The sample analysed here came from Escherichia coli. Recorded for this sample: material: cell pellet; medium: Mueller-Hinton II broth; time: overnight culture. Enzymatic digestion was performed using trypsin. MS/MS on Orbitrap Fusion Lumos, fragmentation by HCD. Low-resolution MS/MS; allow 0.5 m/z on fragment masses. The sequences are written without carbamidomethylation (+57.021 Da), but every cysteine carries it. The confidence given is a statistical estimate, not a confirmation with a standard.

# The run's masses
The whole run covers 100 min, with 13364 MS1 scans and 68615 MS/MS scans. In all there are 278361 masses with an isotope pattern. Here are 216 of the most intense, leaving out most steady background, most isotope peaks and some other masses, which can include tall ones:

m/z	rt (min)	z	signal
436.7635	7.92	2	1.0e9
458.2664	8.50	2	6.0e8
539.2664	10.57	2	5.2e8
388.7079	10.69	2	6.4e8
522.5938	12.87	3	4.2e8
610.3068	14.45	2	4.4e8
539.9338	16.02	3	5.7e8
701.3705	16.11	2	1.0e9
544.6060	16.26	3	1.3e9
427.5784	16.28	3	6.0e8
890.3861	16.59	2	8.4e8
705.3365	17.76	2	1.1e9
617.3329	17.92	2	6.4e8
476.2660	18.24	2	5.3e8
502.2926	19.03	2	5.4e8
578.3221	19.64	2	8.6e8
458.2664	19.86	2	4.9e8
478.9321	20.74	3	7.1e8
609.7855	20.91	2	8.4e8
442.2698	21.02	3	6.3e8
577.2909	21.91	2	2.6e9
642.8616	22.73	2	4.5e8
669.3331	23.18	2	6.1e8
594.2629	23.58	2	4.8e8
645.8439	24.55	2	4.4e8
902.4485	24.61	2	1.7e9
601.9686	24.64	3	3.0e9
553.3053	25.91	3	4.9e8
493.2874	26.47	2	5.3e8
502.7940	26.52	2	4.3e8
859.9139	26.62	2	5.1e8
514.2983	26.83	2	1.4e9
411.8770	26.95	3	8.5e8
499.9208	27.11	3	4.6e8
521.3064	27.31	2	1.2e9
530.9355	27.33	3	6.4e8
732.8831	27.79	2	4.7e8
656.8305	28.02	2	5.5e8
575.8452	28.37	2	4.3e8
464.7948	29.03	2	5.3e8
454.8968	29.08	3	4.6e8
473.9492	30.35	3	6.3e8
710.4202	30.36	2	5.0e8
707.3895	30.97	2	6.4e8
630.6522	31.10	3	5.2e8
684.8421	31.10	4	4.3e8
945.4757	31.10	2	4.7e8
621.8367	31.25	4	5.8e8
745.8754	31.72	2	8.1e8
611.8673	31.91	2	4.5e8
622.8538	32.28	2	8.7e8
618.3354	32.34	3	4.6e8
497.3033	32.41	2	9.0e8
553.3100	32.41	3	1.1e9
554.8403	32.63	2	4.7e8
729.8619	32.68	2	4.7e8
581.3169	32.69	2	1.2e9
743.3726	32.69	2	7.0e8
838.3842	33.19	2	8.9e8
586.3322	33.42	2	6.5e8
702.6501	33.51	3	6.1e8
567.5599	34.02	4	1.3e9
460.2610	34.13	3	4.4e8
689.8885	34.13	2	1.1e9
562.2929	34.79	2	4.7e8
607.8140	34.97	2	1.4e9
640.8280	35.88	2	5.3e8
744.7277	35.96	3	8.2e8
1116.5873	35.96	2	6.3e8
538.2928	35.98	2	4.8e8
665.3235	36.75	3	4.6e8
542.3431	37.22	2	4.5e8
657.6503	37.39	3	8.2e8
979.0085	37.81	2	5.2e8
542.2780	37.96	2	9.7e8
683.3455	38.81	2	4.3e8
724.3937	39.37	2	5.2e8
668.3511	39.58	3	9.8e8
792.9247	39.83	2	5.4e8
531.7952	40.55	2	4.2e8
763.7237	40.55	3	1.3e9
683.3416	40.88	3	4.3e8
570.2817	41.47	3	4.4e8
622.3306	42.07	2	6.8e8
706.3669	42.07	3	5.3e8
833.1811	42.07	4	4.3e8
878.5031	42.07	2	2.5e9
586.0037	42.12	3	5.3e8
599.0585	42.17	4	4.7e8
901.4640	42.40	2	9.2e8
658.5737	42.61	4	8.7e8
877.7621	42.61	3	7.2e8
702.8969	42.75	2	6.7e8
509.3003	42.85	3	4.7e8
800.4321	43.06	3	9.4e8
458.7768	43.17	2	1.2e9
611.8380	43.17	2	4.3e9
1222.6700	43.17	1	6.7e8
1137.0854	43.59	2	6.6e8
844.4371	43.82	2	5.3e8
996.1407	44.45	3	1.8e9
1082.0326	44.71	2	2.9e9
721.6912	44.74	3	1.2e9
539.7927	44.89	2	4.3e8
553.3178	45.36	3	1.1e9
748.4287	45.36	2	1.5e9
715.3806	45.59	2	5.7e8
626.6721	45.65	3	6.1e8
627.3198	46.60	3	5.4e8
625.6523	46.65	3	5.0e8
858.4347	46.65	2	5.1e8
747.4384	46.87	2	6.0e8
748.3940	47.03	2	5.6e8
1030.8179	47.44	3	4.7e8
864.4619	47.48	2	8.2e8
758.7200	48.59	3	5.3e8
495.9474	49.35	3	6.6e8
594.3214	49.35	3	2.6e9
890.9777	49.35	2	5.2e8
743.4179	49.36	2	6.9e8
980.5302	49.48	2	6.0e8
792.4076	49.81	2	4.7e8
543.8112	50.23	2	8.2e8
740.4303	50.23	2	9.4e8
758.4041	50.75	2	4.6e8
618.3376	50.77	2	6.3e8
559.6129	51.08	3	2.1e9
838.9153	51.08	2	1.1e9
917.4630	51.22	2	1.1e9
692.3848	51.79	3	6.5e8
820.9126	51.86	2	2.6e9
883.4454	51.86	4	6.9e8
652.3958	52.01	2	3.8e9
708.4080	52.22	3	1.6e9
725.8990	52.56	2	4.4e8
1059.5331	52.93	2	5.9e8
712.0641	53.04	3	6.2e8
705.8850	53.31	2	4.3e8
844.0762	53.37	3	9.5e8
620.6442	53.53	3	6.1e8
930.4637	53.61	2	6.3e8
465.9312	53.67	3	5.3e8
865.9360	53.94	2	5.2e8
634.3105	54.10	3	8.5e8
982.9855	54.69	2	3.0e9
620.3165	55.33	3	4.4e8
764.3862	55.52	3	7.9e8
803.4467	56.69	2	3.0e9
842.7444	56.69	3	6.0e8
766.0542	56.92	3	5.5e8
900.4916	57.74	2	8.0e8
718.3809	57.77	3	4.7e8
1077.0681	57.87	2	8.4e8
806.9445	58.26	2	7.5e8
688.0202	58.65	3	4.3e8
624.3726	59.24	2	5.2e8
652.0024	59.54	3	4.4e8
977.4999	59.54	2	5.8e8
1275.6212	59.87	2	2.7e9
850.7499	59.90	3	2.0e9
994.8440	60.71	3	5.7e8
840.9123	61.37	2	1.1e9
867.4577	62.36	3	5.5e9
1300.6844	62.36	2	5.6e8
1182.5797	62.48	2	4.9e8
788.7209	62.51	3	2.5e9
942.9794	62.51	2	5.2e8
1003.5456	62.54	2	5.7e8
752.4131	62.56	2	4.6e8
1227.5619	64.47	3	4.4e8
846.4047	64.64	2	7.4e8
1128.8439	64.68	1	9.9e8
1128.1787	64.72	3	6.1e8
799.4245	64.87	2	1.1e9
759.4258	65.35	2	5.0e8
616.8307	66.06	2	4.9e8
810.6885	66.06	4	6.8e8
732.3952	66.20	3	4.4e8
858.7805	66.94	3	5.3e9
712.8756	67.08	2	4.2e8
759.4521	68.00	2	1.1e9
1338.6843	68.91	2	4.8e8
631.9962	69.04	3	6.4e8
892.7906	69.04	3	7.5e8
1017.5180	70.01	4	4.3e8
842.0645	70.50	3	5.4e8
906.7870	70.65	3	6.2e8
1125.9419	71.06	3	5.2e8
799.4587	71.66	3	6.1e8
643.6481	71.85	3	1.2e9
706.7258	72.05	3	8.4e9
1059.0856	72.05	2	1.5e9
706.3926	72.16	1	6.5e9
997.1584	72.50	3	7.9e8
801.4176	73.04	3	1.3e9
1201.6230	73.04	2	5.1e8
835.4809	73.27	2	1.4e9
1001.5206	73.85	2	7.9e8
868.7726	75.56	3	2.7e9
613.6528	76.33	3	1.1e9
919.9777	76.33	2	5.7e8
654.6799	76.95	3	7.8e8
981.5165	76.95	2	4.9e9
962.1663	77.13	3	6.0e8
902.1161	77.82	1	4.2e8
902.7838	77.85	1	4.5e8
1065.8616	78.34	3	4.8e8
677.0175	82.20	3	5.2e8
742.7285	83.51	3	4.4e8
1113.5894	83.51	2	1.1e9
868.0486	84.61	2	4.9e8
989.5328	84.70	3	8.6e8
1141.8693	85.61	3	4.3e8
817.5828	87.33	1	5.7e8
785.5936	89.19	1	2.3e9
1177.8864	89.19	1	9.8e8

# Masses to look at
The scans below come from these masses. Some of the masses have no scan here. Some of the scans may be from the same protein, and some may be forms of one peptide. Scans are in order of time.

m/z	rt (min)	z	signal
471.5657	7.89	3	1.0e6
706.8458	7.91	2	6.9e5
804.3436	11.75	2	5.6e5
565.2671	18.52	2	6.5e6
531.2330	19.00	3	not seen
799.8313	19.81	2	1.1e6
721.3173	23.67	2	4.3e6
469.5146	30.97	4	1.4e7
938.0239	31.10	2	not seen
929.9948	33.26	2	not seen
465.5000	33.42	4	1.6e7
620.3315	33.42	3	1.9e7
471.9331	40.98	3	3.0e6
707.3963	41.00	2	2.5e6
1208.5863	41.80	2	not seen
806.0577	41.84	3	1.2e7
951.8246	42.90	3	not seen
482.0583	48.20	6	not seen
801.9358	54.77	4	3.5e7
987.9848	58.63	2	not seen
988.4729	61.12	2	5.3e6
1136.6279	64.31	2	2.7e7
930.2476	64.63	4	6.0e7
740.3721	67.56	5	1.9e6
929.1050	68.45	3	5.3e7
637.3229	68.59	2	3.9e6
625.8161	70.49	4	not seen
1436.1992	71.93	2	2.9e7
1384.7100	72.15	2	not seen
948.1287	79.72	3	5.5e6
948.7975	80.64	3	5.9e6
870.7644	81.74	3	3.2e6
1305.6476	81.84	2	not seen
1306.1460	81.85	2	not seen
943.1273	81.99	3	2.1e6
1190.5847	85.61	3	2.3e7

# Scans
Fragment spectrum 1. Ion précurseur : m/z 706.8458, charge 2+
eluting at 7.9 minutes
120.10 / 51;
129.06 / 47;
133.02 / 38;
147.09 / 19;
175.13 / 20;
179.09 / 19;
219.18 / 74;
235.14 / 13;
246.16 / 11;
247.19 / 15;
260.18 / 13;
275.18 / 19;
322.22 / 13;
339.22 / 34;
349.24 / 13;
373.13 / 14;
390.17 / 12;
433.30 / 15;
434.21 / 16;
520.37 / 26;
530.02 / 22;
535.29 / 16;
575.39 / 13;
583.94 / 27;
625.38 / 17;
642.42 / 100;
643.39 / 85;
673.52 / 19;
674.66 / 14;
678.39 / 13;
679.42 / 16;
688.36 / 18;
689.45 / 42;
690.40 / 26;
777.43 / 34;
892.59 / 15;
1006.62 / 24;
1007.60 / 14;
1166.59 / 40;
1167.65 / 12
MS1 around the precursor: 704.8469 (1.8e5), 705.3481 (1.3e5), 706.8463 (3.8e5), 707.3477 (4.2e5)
Rank 1: FVCNDGSISASKK
Confidence: 0.99
Source protein: Uncharacterized protein YdcA (ydcA, P0ACW4)
Assigned peaks:
129.06: y1-18
147.09: y1
219.18: a2
247.19: b2
275.18: y2
390.17: b3-17
433.30: y4
520.37: y5
583.94: y11(2+)
777.43: y8
892.59: y9
1006.62: y10
1007.60: y10+i
1166.59: y11
1167.65: y11+i

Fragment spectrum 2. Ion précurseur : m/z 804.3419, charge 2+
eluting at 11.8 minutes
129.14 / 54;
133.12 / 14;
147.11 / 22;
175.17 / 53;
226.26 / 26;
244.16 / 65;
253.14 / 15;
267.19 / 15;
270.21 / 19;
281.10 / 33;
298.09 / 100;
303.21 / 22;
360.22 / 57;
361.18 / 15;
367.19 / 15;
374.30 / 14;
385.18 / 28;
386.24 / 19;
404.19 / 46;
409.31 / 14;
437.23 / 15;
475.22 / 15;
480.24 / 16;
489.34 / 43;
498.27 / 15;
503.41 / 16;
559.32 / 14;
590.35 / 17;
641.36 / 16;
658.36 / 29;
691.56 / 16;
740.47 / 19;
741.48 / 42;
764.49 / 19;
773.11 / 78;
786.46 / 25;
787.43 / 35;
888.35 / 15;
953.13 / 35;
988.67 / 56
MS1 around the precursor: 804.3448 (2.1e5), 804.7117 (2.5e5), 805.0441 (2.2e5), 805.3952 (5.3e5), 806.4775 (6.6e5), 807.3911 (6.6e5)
Rank 1: CHSIM(ox)NCVSVCPK
Confidence: 0.99
Source protein: Succinate dehydrogenase iron-sulfur subunit (sdhB, P07014)
Assigned peaks:
129.14: y1-18
133.12: a1
147.11: y1
244.16: y2
270.21: a2
298.09: b2
367.19: b3-18
385.18: b3
404.19: y3
480.24: b4-18
498.27: b4
503.41: y4
590.35: y5

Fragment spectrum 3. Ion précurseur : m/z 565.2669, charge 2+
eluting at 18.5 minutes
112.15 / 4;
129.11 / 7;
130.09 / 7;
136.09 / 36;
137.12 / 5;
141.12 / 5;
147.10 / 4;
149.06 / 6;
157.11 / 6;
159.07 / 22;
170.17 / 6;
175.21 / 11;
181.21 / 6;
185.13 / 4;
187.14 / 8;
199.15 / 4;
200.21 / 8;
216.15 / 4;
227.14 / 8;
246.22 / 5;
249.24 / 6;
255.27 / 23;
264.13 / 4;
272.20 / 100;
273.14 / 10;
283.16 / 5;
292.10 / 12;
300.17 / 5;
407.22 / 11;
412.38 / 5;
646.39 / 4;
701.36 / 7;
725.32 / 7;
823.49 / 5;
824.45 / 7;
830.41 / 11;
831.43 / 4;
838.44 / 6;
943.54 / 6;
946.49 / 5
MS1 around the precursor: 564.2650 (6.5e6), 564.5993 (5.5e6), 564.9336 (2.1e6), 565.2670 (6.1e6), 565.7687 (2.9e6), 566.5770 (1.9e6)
Rank 1: WLEAENDPR
Confidence: 0.99
Source protein: Formate hydrogenlyase subunit 7 (hycG, P16433)
Assigned peaks:
157.11: y1-18
175.21: y1
255.27: y2-17
272.20: y2 or a2
283.16: b2-17
300.17: b2
701.36: y6
725.32: b6-18
830.41: y7
831.43: y7+i
943.54: y8

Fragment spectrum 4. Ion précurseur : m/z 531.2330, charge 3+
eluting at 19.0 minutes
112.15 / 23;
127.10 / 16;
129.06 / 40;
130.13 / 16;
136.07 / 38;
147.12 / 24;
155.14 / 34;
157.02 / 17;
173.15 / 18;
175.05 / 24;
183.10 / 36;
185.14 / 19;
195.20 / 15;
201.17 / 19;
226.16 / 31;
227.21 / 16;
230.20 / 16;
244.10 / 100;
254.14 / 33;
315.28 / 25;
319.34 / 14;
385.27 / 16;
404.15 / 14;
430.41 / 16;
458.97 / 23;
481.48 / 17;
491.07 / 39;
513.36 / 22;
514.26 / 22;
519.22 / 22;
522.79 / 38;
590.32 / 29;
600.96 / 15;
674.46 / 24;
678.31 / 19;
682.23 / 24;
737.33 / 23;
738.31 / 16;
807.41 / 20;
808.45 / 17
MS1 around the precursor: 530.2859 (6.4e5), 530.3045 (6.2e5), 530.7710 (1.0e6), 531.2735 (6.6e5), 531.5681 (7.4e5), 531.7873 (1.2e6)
Relative to scan 2, the neutral mass is about 15.99 Da lighter. The peaks in common include that scan's b3, y1, y2, y3 and y5.
Rank 1: CHSIMNCVSVCPK
Confidence: 0.98
Source protein: Succinate dehydrogenase iron-sulfur subunit (sdhB, P07014)
Assigned peaks:
129.06: y1-18
147.12: y1
226.16: y2-18
244.10: y2
315.28: b5(2+)
385.27: b3
404.15: y3
590.32: y5

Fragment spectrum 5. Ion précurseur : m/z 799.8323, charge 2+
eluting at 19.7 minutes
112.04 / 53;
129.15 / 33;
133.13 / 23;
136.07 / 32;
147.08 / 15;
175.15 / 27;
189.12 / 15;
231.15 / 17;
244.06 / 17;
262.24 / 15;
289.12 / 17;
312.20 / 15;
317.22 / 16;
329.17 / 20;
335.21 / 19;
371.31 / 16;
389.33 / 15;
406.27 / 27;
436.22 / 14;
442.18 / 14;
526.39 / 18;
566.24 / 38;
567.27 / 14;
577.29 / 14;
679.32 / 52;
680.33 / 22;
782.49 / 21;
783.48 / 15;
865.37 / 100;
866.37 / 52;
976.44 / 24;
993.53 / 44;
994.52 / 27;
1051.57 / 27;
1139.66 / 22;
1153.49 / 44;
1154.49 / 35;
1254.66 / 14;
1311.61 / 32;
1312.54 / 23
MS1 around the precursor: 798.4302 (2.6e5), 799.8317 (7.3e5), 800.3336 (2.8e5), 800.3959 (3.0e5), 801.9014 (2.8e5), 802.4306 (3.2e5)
Rank 1: VGMGTCQGELCACR
Confidence: 0.99
Source protein: Anaerobic glycerol-3-phosphate dehydrogenase subunit A (glpA, P0A9C1)
Assigned peaks:
129.15: a2
175.15: y1
317.22: a4 or y2-18
335.21: y2
406.27: y3
566.24: y4
567.27: y4+i
577.29: y9(2+)
679.32: y5
680.33: y5+i
865.37: y7
866.37: y7+i
976.44: y8-17
993.53: y8
994.52: y8+i
1153.49: y9
1154.49: y9+i
1254.66: y10
1311.61: y11
1312.54: y11+i

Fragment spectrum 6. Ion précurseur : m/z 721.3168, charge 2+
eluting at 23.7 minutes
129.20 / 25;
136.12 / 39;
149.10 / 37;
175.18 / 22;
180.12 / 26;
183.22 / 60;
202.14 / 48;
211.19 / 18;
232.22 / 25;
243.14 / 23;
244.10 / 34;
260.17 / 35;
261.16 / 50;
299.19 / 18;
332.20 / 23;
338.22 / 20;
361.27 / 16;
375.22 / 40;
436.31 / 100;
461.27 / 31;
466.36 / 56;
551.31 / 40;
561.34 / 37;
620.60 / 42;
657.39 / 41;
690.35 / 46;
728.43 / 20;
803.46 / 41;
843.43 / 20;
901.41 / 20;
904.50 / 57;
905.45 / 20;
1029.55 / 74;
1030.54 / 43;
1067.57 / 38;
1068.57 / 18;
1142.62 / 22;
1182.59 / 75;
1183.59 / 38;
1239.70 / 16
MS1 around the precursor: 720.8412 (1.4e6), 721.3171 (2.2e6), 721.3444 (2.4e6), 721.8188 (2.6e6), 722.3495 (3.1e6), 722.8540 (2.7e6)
Rank 1: MQDYTLEAEEGR
Confidence: 0.99
Source protein: a variant or close relative of Succinate dehydrogenase iron-sulfur subunit (sdhB, P07014)
Assigned peaks:
136.12: immonium Y
175.18: y1
232.22: y2 or a2
243.14: b2-17
260.17: b2
361.27: y3
375.22: b3
561.34: y5
690.35: y6
803.46: y7
904.50: y8
905.45: y8+i
1067.57: y9
1068.57: y9+i
1182.59: y10
1183.59: y10+i

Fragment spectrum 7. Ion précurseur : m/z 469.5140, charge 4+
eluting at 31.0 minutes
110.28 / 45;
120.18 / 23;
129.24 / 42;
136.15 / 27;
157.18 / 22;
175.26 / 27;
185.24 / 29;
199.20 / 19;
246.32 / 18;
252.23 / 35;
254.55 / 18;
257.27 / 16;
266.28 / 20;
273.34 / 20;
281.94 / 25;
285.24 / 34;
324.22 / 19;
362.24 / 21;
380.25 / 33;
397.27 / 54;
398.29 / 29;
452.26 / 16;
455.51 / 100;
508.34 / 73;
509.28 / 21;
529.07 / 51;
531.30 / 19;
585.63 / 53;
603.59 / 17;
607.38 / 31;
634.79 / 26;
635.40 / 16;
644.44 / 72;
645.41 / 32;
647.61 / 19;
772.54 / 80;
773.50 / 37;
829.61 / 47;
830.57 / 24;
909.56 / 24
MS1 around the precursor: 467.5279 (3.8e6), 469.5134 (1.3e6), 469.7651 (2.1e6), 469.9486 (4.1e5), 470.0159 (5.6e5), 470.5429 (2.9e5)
Rank 1: HNQQVVLFHKLENLR
Confidence: 0.99
Source protein: Dual-action ribosomal maturation protein DarP (darP, P0A8X1)
Assigned peaks:
110.28: immonium H
120.18: immonium F
157.18: y1-18
175.26: y1
252.23: b2
266.28: y4(2+)
362.24: b3-18
380.25: b3
455.51: y7(2+)
508.34: b4
509.28: b4+i
529.07: y8(2+)
531.30: y4
585.63: y9(2+)
607.38: b5
634.79: y10(2+)
644.44: y5
645.41: y5+i
772.54: y6
773.50: y6+i
909.56: y7

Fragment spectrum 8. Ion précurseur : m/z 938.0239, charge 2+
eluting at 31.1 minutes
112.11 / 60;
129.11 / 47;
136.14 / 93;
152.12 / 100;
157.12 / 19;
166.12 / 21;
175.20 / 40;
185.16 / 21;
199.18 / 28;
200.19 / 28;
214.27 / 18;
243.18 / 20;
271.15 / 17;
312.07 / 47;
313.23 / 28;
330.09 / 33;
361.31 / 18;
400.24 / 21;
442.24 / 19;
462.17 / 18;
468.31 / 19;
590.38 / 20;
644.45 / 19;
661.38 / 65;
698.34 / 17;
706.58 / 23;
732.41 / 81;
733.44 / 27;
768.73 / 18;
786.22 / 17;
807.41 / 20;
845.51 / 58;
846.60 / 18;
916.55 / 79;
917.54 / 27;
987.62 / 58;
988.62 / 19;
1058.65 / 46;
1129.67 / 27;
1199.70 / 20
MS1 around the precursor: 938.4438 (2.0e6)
Rank 1: HNQQVVLFHKLENLR
Confidence: 0.60
Source protein: Dual-action ribosomal maturation protein DarP (darP, P0A8X1), if the peptide is right
Assigned peaks:
157.12: y1-18
175.20: y1
271.15: y2-17
590.38: b5-17
644.45: y5
706.58: b6

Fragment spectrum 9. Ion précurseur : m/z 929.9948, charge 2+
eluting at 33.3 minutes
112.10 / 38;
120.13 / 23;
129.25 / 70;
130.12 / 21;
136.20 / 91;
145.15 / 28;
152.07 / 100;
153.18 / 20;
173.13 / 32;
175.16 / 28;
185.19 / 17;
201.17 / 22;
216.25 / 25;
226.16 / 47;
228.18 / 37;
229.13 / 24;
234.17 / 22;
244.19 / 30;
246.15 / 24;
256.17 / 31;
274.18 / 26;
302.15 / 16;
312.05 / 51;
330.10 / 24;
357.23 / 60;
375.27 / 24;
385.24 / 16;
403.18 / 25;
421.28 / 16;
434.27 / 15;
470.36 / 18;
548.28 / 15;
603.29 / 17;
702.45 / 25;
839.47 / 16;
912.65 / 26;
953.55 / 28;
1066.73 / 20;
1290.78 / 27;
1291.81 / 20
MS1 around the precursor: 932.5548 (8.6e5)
Rank 1: LNEIVSHLNHVVEEAR
Confidence: 0.99
Source protein: Formate hydrogenlyase subunit 7 (hycG, P16433)
Assigned peaks:
175.16: y1
228.18: b2
246.15: y2
357.23: b3
375.27: y3
470.36: b4
603.29: y5
702.45: y6
839.47: y7
953.55: y8
1066.73: y9
1290.78: y11
1291.81: y11+i

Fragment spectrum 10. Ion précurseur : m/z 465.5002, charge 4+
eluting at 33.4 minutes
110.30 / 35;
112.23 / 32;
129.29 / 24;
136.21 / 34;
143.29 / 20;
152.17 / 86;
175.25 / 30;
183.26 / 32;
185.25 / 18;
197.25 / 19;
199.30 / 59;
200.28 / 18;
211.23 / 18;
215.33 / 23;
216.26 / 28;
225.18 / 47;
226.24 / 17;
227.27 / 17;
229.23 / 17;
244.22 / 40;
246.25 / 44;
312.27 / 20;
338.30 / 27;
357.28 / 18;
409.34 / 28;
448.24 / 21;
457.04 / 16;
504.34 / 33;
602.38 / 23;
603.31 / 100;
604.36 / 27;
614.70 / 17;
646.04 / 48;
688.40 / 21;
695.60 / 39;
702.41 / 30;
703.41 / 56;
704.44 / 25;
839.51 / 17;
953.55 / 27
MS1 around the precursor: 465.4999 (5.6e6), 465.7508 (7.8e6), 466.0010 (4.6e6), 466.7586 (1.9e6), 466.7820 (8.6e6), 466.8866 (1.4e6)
Same neutral mass as scan 9, in a different charge state and at about the same time. Recurring here: scan 9's b3, y1, y2, y5, y6, y7 and y8.
Rank 1: LNEIVSHLNHVVEEAR
Confidence: 0.99
Source protein: Formate hydrogenlyase subunit 7 (hycG, P16433)
Assigned peaks:
110.30: immonium H
175.25: y1
211.23: b2-17
229.23: y2-17
246.25: y2
357.28: b3
504.34: y4
602.38: y10(2+)
603.31: y5
604.36: y5+i
646.04: y11(2+)
695.60: y12(2+)
702.41: y6
839.51: y7
953.55: y8

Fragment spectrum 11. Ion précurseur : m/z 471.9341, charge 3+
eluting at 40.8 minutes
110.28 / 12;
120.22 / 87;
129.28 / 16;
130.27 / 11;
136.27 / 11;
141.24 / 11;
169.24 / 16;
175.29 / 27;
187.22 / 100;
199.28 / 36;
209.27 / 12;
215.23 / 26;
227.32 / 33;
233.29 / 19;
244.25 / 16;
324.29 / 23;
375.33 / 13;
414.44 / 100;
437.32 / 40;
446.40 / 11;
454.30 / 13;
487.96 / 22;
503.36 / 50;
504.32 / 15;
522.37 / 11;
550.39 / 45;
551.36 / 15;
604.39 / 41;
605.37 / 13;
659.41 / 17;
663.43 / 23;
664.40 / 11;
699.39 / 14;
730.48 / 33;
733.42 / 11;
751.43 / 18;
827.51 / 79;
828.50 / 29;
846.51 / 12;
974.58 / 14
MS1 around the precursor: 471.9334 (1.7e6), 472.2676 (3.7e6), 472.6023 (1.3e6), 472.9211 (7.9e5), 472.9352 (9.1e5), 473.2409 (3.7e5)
Rank 1: HADILLFTGAVTR
Confidence: 0.99
Source protein: Formate hydrogenlyase subunit 7 (hycG, P16433) (or a close relative)
Assigned peaks:
120.22: immonium F
175.29: y1
209.27: b2
324.29: b3
375.33: y3
437.32: b4
446.40: y4
503.36: y5
504.32: y5+i
522.37: a5
550.39: b5
551.36: b5+i
604.39: y6
605.37: y6+i
663.43: b6
664.40: b6+i
751.43: y7
846.51: y8-18

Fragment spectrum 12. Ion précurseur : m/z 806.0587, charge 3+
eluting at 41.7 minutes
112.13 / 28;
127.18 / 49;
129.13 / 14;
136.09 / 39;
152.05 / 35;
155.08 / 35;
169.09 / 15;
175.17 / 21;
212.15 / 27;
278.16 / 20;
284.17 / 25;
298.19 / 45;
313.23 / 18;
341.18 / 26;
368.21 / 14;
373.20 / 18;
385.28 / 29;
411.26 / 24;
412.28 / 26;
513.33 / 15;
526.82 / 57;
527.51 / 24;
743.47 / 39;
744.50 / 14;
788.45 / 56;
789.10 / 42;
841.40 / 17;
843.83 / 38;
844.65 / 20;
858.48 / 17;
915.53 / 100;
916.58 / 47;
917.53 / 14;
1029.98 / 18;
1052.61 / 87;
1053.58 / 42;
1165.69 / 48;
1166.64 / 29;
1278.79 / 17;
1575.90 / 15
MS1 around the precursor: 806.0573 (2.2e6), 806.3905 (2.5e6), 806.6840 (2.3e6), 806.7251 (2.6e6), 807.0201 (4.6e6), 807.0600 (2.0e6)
Rank 1: GPGEQDEQPAEILHGDMVQPLR
Confidence: 0.99
Source protein: a variant or close relative of Formate hydrogenlyase subunit 7 (hycG, P16433)
Assigned peaks:
127.18: a2
155.08: b2
175.17: y1
212.15: b3
313.23: a4
341.18: b4
368.21: y3-17
385.28: y3
513.33: y4
526.82: y9(2+)
743.47: y6
744.50: y6+i
788.45: y14(2+)
841.40: b8
858.48: y7
915.53: y8
916.58: y8+i
1029.98: y18-17(2+) or y18-18(2+)
1052.61: y9
1053.58: y9+i
1165.69: y10
1166.64: y10+i
1278.79: y11
1575.90: y14

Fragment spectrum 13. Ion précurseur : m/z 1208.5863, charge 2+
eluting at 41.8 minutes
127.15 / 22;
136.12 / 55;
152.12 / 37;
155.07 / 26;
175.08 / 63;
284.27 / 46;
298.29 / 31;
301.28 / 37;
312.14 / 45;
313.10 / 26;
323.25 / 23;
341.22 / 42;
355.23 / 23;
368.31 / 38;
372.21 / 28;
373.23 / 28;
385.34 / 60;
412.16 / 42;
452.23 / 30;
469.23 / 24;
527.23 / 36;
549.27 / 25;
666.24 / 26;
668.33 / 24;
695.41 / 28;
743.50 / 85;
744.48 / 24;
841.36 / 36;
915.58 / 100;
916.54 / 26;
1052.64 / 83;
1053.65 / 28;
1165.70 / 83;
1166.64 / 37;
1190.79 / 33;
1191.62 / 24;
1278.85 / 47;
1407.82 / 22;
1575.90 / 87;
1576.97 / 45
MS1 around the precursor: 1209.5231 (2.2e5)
The same neutral mass as scan 12, at another charge and at about the same time. Shared peaks include that scan's y1, y3, y6, y8, y9, y10, y11 and y14.
Rank 1: GPGEQDEQPAEILHGDMVQPLR
Confidence: 0.99
Source protein: a variant or close relative of Formate hydrogenlyase subunit 7 (hycG, P16433)
Assigned peaks:
127.15: a2
155.07: b2
175.08: y1
323.25: b4-18
341.22: b4
368.31: y3-17
385.34: y3
452.23: b5-17
469.23: b5
695.41: b7-18 or y12-18(2+)
743.50: y6
744.48: y6+i
841.36: b8
915.58: y8
916.54: y8+i
1052.64: y9
1053.65: y9+i
1165.70: y10
1166.64: y10+i
1278.85: y11
1407.82: y12
1575.90: y14
1576.97: y14+i

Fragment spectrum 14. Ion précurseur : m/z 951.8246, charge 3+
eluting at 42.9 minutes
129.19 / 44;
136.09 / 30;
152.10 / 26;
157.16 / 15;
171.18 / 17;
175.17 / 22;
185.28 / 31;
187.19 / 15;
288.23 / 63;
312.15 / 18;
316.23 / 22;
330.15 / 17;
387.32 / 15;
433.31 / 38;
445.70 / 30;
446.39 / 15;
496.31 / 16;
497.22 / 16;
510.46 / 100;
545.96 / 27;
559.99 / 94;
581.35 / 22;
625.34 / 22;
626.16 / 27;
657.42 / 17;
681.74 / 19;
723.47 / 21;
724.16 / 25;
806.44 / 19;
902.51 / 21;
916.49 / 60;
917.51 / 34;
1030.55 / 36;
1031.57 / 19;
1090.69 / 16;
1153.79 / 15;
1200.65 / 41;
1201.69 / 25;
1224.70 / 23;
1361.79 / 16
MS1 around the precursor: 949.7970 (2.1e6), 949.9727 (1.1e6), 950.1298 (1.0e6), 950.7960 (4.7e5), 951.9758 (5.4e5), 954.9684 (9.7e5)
Rank 1: KLDVEAPHEVMLTIDASTGQNAVSQAK picked at isotope +1
Confidence: 0.90
Source protein: Signal recognition particle receptor FtsY (ftsY, P10121)
Assigned peaks:
129.19: y1-18
433.31: y4
445.70: b8(2+)
510.46: b9(2+)
545.96: y11(2+)
559.99: b10(2+)
581.35: y12(2+)
625.34: b11(2+)
681.74: b12(2+)
723.47: b13-18(2+)
902.51: y9
916.49: b17-18(2+)

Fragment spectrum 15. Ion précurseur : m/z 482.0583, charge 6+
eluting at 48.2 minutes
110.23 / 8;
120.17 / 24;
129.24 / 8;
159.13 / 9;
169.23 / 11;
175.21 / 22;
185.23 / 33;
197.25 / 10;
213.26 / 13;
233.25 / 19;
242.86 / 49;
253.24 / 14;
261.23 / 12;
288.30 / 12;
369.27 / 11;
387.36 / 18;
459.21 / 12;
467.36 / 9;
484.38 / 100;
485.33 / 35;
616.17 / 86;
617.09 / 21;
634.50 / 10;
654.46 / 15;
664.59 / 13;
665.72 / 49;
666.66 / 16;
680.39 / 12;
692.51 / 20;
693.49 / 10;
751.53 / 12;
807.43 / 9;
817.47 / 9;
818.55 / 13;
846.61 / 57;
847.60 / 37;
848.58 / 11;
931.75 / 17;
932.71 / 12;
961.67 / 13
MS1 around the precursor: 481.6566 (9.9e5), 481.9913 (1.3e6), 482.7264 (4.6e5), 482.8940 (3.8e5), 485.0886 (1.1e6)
Rank 1: LFAITDHGPDMEDAPHHWHFINMR
Confidence: 0.40
Source protein: Probable phosphatase YcdX (ycdX, Q8X9J6), if the peptide is right
Assigned peaks:
110.23: immonium H
120.17: immonium F
159.13: immonium W
175.21: y1
233.25: a2
261.23: b2
664.59: b12(2+)
680.39: y5
817.47: y6

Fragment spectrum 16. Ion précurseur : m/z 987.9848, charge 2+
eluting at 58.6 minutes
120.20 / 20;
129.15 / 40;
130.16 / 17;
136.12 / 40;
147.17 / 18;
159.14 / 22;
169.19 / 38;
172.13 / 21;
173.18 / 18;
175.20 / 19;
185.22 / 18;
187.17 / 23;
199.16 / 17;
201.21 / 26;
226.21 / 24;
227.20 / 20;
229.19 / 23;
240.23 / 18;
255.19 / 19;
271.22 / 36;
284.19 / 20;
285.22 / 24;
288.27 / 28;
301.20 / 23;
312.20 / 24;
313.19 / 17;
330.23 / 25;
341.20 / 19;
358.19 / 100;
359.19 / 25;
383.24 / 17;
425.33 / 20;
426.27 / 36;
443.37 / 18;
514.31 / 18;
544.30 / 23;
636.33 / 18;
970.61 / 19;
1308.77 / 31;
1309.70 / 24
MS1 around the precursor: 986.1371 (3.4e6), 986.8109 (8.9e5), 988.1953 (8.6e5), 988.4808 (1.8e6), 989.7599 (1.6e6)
Rank 1: DANGIPVPMTVDESIASMK
Confidence: 0.90
Source protein: Formate hydrogenlyase subunit 7 (hycG, P16433)
Assigned peaks:
129.15: y1-18
147.17: y1
159.14: a2
169.19: b2-18
187.17: b2
284.19: b3-17
301.20: b3
330.23: a4
341.20: b4-17
358.19: b4
359.19: b4+i
443.37: a5
636.33: y6
1308.77: y12
1309.70: y12+i

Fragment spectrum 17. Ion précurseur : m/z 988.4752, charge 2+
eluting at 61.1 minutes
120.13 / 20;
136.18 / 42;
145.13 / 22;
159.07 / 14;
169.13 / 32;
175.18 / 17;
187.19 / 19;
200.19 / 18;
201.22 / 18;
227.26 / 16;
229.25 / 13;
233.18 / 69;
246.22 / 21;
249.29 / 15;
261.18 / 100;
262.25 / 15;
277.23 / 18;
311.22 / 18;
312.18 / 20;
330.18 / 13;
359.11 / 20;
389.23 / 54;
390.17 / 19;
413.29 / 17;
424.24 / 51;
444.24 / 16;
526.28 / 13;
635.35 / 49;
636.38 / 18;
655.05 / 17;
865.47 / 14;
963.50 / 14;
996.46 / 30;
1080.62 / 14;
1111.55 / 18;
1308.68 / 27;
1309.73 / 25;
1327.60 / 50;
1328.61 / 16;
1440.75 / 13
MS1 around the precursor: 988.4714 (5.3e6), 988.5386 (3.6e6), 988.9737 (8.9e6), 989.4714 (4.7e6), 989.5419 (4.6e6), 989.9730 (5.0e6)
Rank 1: DAN(deam)GIPVPMTVDESIASMK
Confidence: 0.40
Source protein: Formate hydrogenlyase subunit 7 (hycG, P16433), if the peptide is right
Assigned peaks:
159.07: a2
169.13: b2-18
187.19: b2
261.18: y2-17
359.11: b4
444.24: a5
655.05: y12(2+)
1080.62: y10
1308.68: y12
1309.73: y12+i

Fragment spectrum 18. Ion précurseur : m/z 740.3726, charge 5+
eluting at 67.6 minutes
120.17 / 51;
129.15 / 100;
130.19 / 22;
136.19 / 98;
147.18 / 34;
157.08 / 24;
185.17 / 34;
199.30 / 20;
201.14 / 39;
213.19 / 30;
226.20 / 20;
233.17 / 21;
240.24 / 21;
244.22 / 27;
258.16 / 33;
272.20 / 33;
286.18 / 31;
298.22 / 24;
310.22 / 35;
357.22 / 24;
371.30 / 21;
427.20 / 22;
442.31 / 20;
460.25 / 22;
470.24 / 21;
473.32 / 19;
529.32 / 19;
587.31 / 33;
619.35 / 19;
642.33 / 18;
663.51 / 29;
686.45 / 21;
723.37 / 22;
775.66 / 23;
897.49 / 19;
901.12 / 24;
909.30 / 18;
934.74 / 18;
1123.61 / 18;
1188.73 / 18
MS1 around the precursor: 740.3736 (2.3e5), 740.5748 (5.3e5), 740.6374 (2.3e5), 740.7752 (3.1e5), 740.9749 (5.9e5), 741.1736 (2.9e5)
Rank 1: no confident match

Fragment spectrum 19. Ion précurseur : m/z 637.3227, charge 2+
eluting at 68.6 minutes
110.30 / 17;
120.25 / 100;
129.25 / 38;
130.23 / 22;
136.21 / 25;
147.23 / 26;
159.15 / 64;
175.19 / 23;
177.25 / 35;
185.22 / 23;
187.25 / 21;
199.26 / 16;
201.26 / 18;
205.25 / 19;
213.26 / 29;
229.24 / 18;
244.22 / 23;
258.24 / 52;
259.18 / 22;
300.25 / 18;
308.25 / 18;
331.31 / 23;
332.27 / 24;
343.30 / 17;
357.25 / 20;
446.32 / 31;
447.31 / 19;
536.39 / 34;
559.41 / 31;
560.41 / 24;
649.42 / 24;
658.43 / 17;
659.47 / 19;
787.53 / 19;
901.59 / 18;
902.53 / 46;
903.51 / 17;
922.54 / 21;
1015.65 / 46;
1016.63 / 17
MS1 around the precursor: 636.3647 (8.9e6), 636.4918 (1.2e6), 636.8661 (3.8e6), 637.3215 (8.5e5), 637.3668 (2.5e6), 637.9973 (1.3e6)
Rank 1: GFFSWLGFGQK
Confidence: 0.99
Source protein: Signal recognition particle receptor FtsY (ftsY, P10121)
Assigned peaks:
120.25: immonium F
129.25: y1-18
147.23: y1
159.15: immonium W
177.25: a2
187.25: b2-18
205.25: b2
258.24: y2-17
332.27: y3
536.39: y5
649.42: y6
922.54: y8

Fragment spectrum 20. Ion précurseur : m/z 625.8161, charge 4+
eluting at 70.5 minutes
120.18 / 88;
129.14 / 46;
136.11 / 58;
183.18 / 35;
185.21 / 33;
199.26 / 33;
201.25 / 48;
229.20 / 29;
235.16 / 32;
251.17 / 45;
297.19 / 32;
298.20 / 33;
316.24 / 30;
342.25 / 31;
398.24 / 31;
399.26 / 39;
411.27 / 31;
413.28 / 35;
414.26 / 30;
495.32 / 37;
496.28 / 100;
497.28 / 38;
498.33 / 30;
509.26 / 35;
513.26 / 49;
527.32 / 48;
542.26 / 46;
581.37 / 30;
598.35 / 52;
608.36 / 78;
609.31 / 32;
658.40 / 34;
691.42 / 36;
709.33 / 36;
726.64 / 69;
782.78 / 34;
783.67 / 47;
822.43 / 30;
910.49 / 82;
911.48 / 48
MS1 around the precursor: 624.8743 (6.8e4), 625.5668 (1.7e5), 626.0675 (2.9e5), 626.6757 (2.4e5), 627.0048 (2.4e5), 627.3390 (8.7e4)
Rank 1: MFDSLDLIIAGFHEPVFAPHDK picked at isotope +1
Confidence: 0.90
Source protein: Probable phosphatase YcdX (ycdX, Q8X9J6)
Assigned peaks:
120.18: immonium F
129.14: y1-18
251.17: a2
399.26: y3
496.28: y4
497.28: y4+i
709.33: b6
726.64: y13(2+)
782.78: y14(2+)
822.43: b7
910.49: y8
911.48: y8+i

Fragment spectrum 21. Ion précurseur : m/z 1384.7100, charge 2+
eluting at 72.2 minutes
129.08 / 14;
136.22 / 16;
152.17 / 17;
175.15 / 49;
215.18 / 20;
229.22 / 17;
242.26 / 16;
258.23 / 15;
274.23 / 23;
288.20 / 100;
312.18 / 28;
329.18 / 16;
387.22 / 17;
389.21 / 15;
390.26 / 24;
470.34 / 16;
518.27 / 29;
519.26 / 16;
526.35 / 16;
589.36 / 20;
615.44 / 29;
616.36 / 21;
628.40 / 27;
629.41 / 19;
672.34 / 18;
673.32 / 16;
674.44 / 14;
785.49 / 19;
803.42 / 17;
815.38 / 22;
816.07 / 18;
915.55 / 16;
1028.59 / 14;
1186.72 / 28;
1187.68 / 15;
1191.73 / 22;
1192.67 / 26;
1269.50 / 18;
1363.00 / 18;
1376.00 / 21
Rank 1: LGNTRPCTTADLALPGSQEPAEVTLR picked at isotope +1
Confidence: 0.90
Competing matches: AAMLQTGEAQFAFPIPYEQATLLEK picked at isotope +1 (confidence 0.05)
Source protein: Anaerobic glycerol-3-phosphate dehydrogenase subunit A (glpA, P0A9C1)
Assigned peaks for the leading candidate:
175.15: y1
288.20: y2
389.21: y3
470.34: y4-18
785.49: y7
1186.72: y11
1191.73: y22(2+)

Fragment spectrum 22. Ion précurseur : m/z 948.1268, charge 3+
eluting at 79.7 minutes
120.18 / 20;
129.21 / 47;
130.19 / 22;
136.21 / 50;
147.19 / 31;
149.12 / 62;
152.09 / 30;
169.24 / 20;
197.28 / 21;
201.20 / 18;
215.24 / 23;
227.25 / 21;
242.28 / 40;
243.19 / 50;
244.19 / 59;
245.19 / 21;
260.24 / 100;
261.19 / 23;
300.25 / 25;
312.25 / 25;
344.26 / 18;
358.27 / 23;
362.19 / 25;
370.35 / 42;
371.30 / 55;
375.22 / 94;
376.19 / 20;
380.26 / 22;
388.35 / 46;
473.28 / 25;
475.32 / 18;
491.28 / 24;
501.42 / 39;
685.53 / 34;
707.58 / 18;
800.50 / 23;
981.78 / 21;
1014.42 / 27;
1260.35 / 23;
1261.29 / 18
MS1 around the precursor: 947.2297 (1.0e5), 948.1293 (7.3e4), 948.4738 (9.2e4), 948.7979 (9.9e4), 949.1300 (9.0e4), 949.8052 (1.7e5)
Rank 1: MQDYTLEAEEGRDMM(ox)LLDALIQLK
Confidence: 0.55
Competing matches: MQDYTLEAEEGRDM(ox)MLLDALIQLK (confidence 0.35)
Source protein: a variant or close relative of Succinate dehydrogenase iron-sulfur subunit (sdhB, P07014)
Assigned peaks for the leading candidate:
129.21: y1-18
136.21: immonium Y
147.19: y1
242.28: y2-18
243.19: b2-17 or y2-17
260.24: y2
358.27: b3-17
370.35: y3-18
371.30: y3-17
375.22: b3
376.19: b3+i
388.35: y3
501.42: y4
685.53: y6
800.50: y7
981.78: y17(2+)

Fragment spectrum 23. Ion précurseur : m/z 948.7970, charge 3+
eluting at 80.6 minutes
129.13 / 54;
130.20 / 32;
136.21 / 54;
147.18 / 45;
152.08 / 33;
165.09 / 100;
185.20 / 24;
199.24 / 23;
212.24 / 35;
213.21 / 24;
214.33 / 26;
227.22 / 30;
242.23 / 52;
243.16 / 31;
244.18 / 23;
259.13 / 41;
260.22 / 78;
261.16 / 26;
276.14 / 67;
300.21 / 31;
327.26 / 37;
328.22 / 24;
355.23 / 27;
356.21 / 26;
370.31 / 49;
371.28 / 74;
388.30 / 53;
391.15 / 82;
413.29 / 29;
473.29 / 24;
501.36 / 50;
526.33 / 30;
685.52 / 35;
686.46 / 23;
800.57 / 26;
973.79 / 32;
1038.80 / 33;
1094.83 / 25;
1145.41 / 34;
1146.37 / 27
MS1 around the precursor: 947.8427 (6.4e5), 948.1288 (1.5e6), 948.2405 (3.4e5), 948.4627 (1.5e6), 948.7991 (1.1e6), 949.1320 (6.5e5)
Rank 1: M(ox)QDYTLEADEGRDMM(ox)LLDALIQLK
Confidence: 0.50
Competing matches: M(ox)QDYTLEADEGRDM(ox)MLLDALIQLK (confidence 0.35)
Source protein: Succinate dehydrogenase iron-sulfur subunit (sdhB, P07014)
Assigned peaks for the leading candidate:
129.13: y1-18
136.21: immonium Y
147.18: y1
242.23: y2-18
259.13: b2-17
260.22: y2
276.14: b2
370.31: y3-18
371.28: y3-17
388.30: y3
391.15: b3
501.36: y4
526.33: y13(3+)
685.52: y6
800.57: y7
1038.80: y18(2+)

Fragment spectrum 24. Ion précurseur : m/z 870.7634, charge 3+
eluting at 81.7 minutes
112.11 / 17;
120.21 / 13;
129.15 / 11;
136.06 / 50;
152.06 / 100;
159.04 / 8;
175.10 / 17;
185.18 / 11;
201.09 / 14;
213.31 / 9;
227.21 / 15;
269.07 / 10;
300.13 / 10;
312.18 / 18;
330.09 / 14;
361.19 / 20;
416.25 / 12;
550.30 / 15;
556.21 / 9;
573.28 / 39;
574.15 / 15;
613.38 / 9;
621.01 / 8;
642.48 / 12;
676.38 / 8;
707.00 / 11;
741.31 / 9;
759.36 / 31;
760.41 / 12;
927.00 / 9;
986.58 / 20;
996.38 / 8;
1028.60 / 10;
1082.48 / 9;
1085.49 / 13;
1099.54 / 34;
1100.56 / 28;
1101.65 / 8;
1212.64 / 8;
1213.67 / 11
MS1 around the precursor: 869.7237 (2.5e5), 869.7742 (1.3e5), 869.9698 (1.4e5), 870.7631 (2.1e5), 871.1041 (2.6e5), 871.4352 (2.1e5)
Rank 1: DRLIDQGDDAIAEVLNLWPDADR
Confidence: 0.98
Source protein: Dual-action ribosomal maturation protein DarP (darP, P0A8X1)
Assigned peaks:
159.04: immonium W
175.10: y1
361.19: y3
550.30: b10(2+) or y9(2+)
556.21: y5-17
573.28: y5
574.15: y5+i
613.38: b5
642.48: b12(2+)
707.00: b13(2+)
741.31: b6 or y6-18
759.36: y6
760.41: y6+i
986.58: y8
1028.60: b9
1082.48: b10-17 or y9-17
1099.54: y9 or b10
1212.64: b11

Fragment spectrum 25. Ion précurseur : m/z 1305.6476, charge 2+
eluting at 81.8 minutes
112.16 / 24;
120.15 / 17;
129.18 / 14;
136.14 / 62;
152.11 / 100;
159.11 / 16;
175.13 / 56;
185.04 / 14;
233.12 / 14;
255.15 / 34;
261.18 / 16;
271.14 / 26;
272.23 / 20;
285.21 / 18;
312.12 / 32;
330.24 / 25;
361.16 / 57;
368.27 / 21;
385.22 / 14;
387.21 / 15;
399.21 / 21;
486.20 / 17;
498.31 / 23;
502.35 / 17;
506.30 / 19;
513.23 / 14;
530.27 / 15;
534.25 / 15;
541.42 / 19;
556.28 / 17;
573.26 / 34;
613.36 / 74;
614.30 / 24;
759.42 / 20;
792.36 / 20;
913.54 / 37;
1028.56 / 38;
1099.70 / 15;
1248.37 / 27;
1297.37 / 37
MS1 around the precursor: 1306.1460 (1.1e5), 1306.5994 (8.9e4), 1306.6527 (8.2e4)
Same neutral mass as scan 24, at another charge and at about the same time. The peaks in common include that scan's b5, b9, y1, y3, y5 and y6.
Rank 1: DRLIDQGDDAIAEVLNLWPDADR
Confidence: 0.99
Source protein: Dual-action ribosomal maturation protein DarP (darP, P0A8X1)
Assigned peaks:
159.11: immonium W
175.13: y1
255.15: b2-17
361.16: y3
368.27: b3-17
385.22: b3
498.31: b4
556.28: y5-17
573.26: y5
613.36: b5
614.30: b5+i
759.42: y6
913.54: b8
1028.56: b9
1099.70: y9 or b10
1248.37: y22(2+)

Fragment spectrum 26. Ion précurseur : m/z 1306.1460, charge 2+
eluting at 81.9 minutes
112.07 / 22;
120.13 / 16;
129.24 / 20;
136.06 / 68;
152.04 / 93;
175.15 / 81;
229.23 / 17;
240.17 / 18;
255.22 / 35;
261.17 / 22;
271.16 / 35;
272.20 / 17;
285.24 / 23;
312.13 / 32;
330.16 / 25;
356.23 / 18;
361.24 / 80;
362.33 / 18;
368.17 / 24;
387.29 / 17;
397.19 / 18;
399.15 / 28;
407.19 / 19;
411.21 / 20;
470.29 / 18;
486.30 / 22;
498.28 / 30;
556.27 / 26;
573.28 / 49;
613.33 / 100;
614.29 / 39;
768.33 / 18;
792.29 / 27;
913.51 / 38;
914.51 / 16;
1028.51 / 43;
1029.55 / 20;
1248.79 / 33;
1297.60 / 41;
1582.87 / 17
Rank 1: DRLIDQGDDAIAEVLNLWPDADR picked at isotope +1
Confidence: 0.90
Source protein: Dual-action ribosomal maturation protein DarP (darP, P0A8X1)
Assigned peaks:
175.15: y1
255.22: b2-17
361.24: y3
362.33: y3+i
368.17: b3-17
470.29: a4
498.28: b4
556.27: y5-17
573.28: y5
613.33: b5
614.29: b5+i
792.29: y14(2+)
913.51: b8
914.51: b8+i
1028.51: b9
1029.55: b9+i
1297.60: precursor-17(2+)
1582.87: y14

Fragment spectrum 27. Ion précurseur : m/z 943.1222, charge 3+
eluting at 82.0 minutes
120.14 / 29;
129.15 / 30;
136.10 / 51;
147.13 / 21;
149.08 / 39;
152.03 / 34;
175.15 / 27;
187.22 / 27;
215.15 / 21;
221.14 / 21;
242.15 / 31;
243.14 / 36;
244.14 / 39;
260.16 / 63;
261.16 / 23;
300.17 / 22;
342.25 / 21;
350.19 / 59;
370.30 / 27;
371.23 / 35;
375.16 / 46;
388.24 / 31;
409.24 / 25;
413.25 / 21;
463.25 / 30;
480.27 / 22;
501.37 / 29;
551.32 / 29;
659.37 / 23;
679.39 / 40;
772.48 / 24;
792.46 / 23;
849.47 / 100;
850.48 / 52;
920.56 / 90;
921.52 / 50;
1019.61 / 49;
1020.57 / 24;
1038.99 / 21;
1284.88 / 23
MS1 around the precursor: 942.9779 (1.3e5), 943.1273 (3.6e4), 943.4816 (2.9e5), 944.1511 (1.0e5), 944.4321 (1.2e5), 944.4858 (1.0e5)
Rank 1: MQ(deam)DYTLEAEEGRDMMLLDALIQLK
Confidence: 0.10
Competing matches: MQDYTLEAEEGR(cit)DMMLLDALIQLK (confidence 0.10); MQDYTLEAEEGRDMMLLDALIQLK picked at isotope +1 (confidence 0.05)
Source protein: a variant or close relative of Succinate dehydrogenase iron-sulfur subunit (sdhB, P07014), if the peptide is right
Assigned peaks for the leading candidate:
129.15: y1-18
136.10: immonium Y
147.13: y1
242.15: y2-18
243.14: b2-18 or y2-17
244.14: b2-17
260.16: y2
370.30: y3-18
388.24: y3
501.37: y4

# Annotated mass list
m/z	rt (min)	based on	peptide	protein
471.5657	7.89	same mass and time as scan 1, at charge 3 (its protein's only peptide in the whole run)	FVCNDGSISASKK	ydcA (rests on one peptide)
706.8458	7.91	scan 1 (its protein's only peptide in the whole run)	FVCNDGSISASKK	ydcA (rests on one peptide)
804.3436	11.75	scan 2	CHSIM(ox)NCVSVCPK	sdhB
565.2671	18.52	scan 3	WLEAENDPR	hycG
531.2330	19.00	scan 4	CHSIMNCVSVCPK	sdhB
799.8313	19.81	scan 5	VGMGTCQGELCACR	glpA
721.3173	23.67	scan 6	MQDYTLEAEEGR	a variant or close relative of sdhB
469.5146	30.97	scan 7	HNQQVVLFHKLENLR	darP
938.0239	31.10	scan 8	HNQQVVLFHKLENLR (uncertain)	darP, if the peptide is right
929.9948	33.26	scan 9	LNEIVSHLNHVVEEAR	hycG
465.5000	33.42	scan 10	LNEIVSHLNHVVEEAR	hycG
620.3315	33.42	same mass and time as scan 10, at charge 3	LNEIVSHLNHVVEEAR	hycG
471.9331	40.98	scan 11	HADILLFTGAVTR	hycG (or a close relative)
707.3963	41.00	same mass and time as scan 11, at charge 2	HADILLFTGAVTR	hycG (or a close relative)
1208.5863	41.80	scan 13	GPGEQDEQPAEILHGDMVQPLR	a variant or close relative of hycG
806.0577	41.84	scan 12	GPGEQDEQPAEILHGDMVQPLR	a variant or close relative of hycG
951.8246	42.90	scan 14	KLDVEAPHEVMLTIDASTGQNAVSQAK picked at isotope +1	ftsY
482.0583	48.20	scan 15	LFAITDHGPDMEDAPHHWHFINMR (only a guess)	ycdX, if the peptide is right
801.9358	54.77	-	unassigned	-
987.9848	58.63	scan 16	DANGIPVPMTVDESIASMK	hycG
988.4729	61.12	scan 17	DAN(deam)GIPVPMTVDESIASMK (only a guess)	hycG, if the peptide is right
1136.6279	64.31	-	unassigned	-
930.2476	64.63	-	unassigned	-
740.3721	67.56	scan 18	unassigned	-
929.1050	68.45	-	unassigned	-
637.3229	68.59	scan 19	GFFSWLGFGQK	ftsY
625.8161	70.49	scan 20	MFDSLDLIIAGFHEPVFAPHDK picked at isotope +1	ycdX
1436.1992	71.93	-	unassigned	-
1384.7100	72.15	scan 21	LGNTRPCTTADLALPGSQEPAEVTLR picked at isotope +1	glpA
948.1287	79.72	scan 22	MQDYTLEAEEGRDMM(ox)LLDALIQLK (site uncertain)	a variant or close relative of sdhB
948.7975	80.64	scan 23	M(ox)QDYTLEADEGRDMM(ox)LLDALIQLK (site uncertain)	sdhB
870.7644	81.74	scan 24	DRLIDQGDDAIAEVLNLWPDADR	darP
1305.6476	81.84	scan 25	DRLIDQGDDAIAEVLNLWPDADR	darP
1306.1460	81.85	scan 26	DRLIDQGDDAIAEVLNLWPDADR picked at isotope +1	darP
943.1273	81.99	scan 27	MQ(deam)DYTLEAEEGRDMMLLDALIQLK (only a guess)	a variant or close relative of sdhB, if the peptide is right
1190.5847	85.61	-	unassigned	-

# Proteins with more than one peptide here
- Scans 2, 4, 6, 22 and 23: 4 peptides of Succinate dehydrogenase iron-sulfur subunit (sdhB, P07014) or of its close relatives. Scan 27 may belong here too.
- Scans 3, 9, 10, 11, 12, 13 and 16: 5 peptides of Formate hydrogenlyase subunit 7 (hycG, P16433) or of its close relatives. Scan 17 may belong here too.
- Scans 5 and 21: 2 peptides of Anaerobic glycerol-3-phosphate dehydrogenase subunit A (glpA, P0A9C1). These scans cover residues 373-398 and 465-478 of its 542 residues.
- Scans 7, 24, 25 and 26: 2 peptides of Dual-action ribosomal maturation protein DarP (darP, P0A8X1). These scans cover residues 108-145 of its 183 residues. Scan 8 may belong here too.
- Scans 14 and 19: 2 peptides of Signal recognition particle receptor FtsY (ftsY, P10121). These scans cover residues 8-18 and 406-432 of its 497 residues.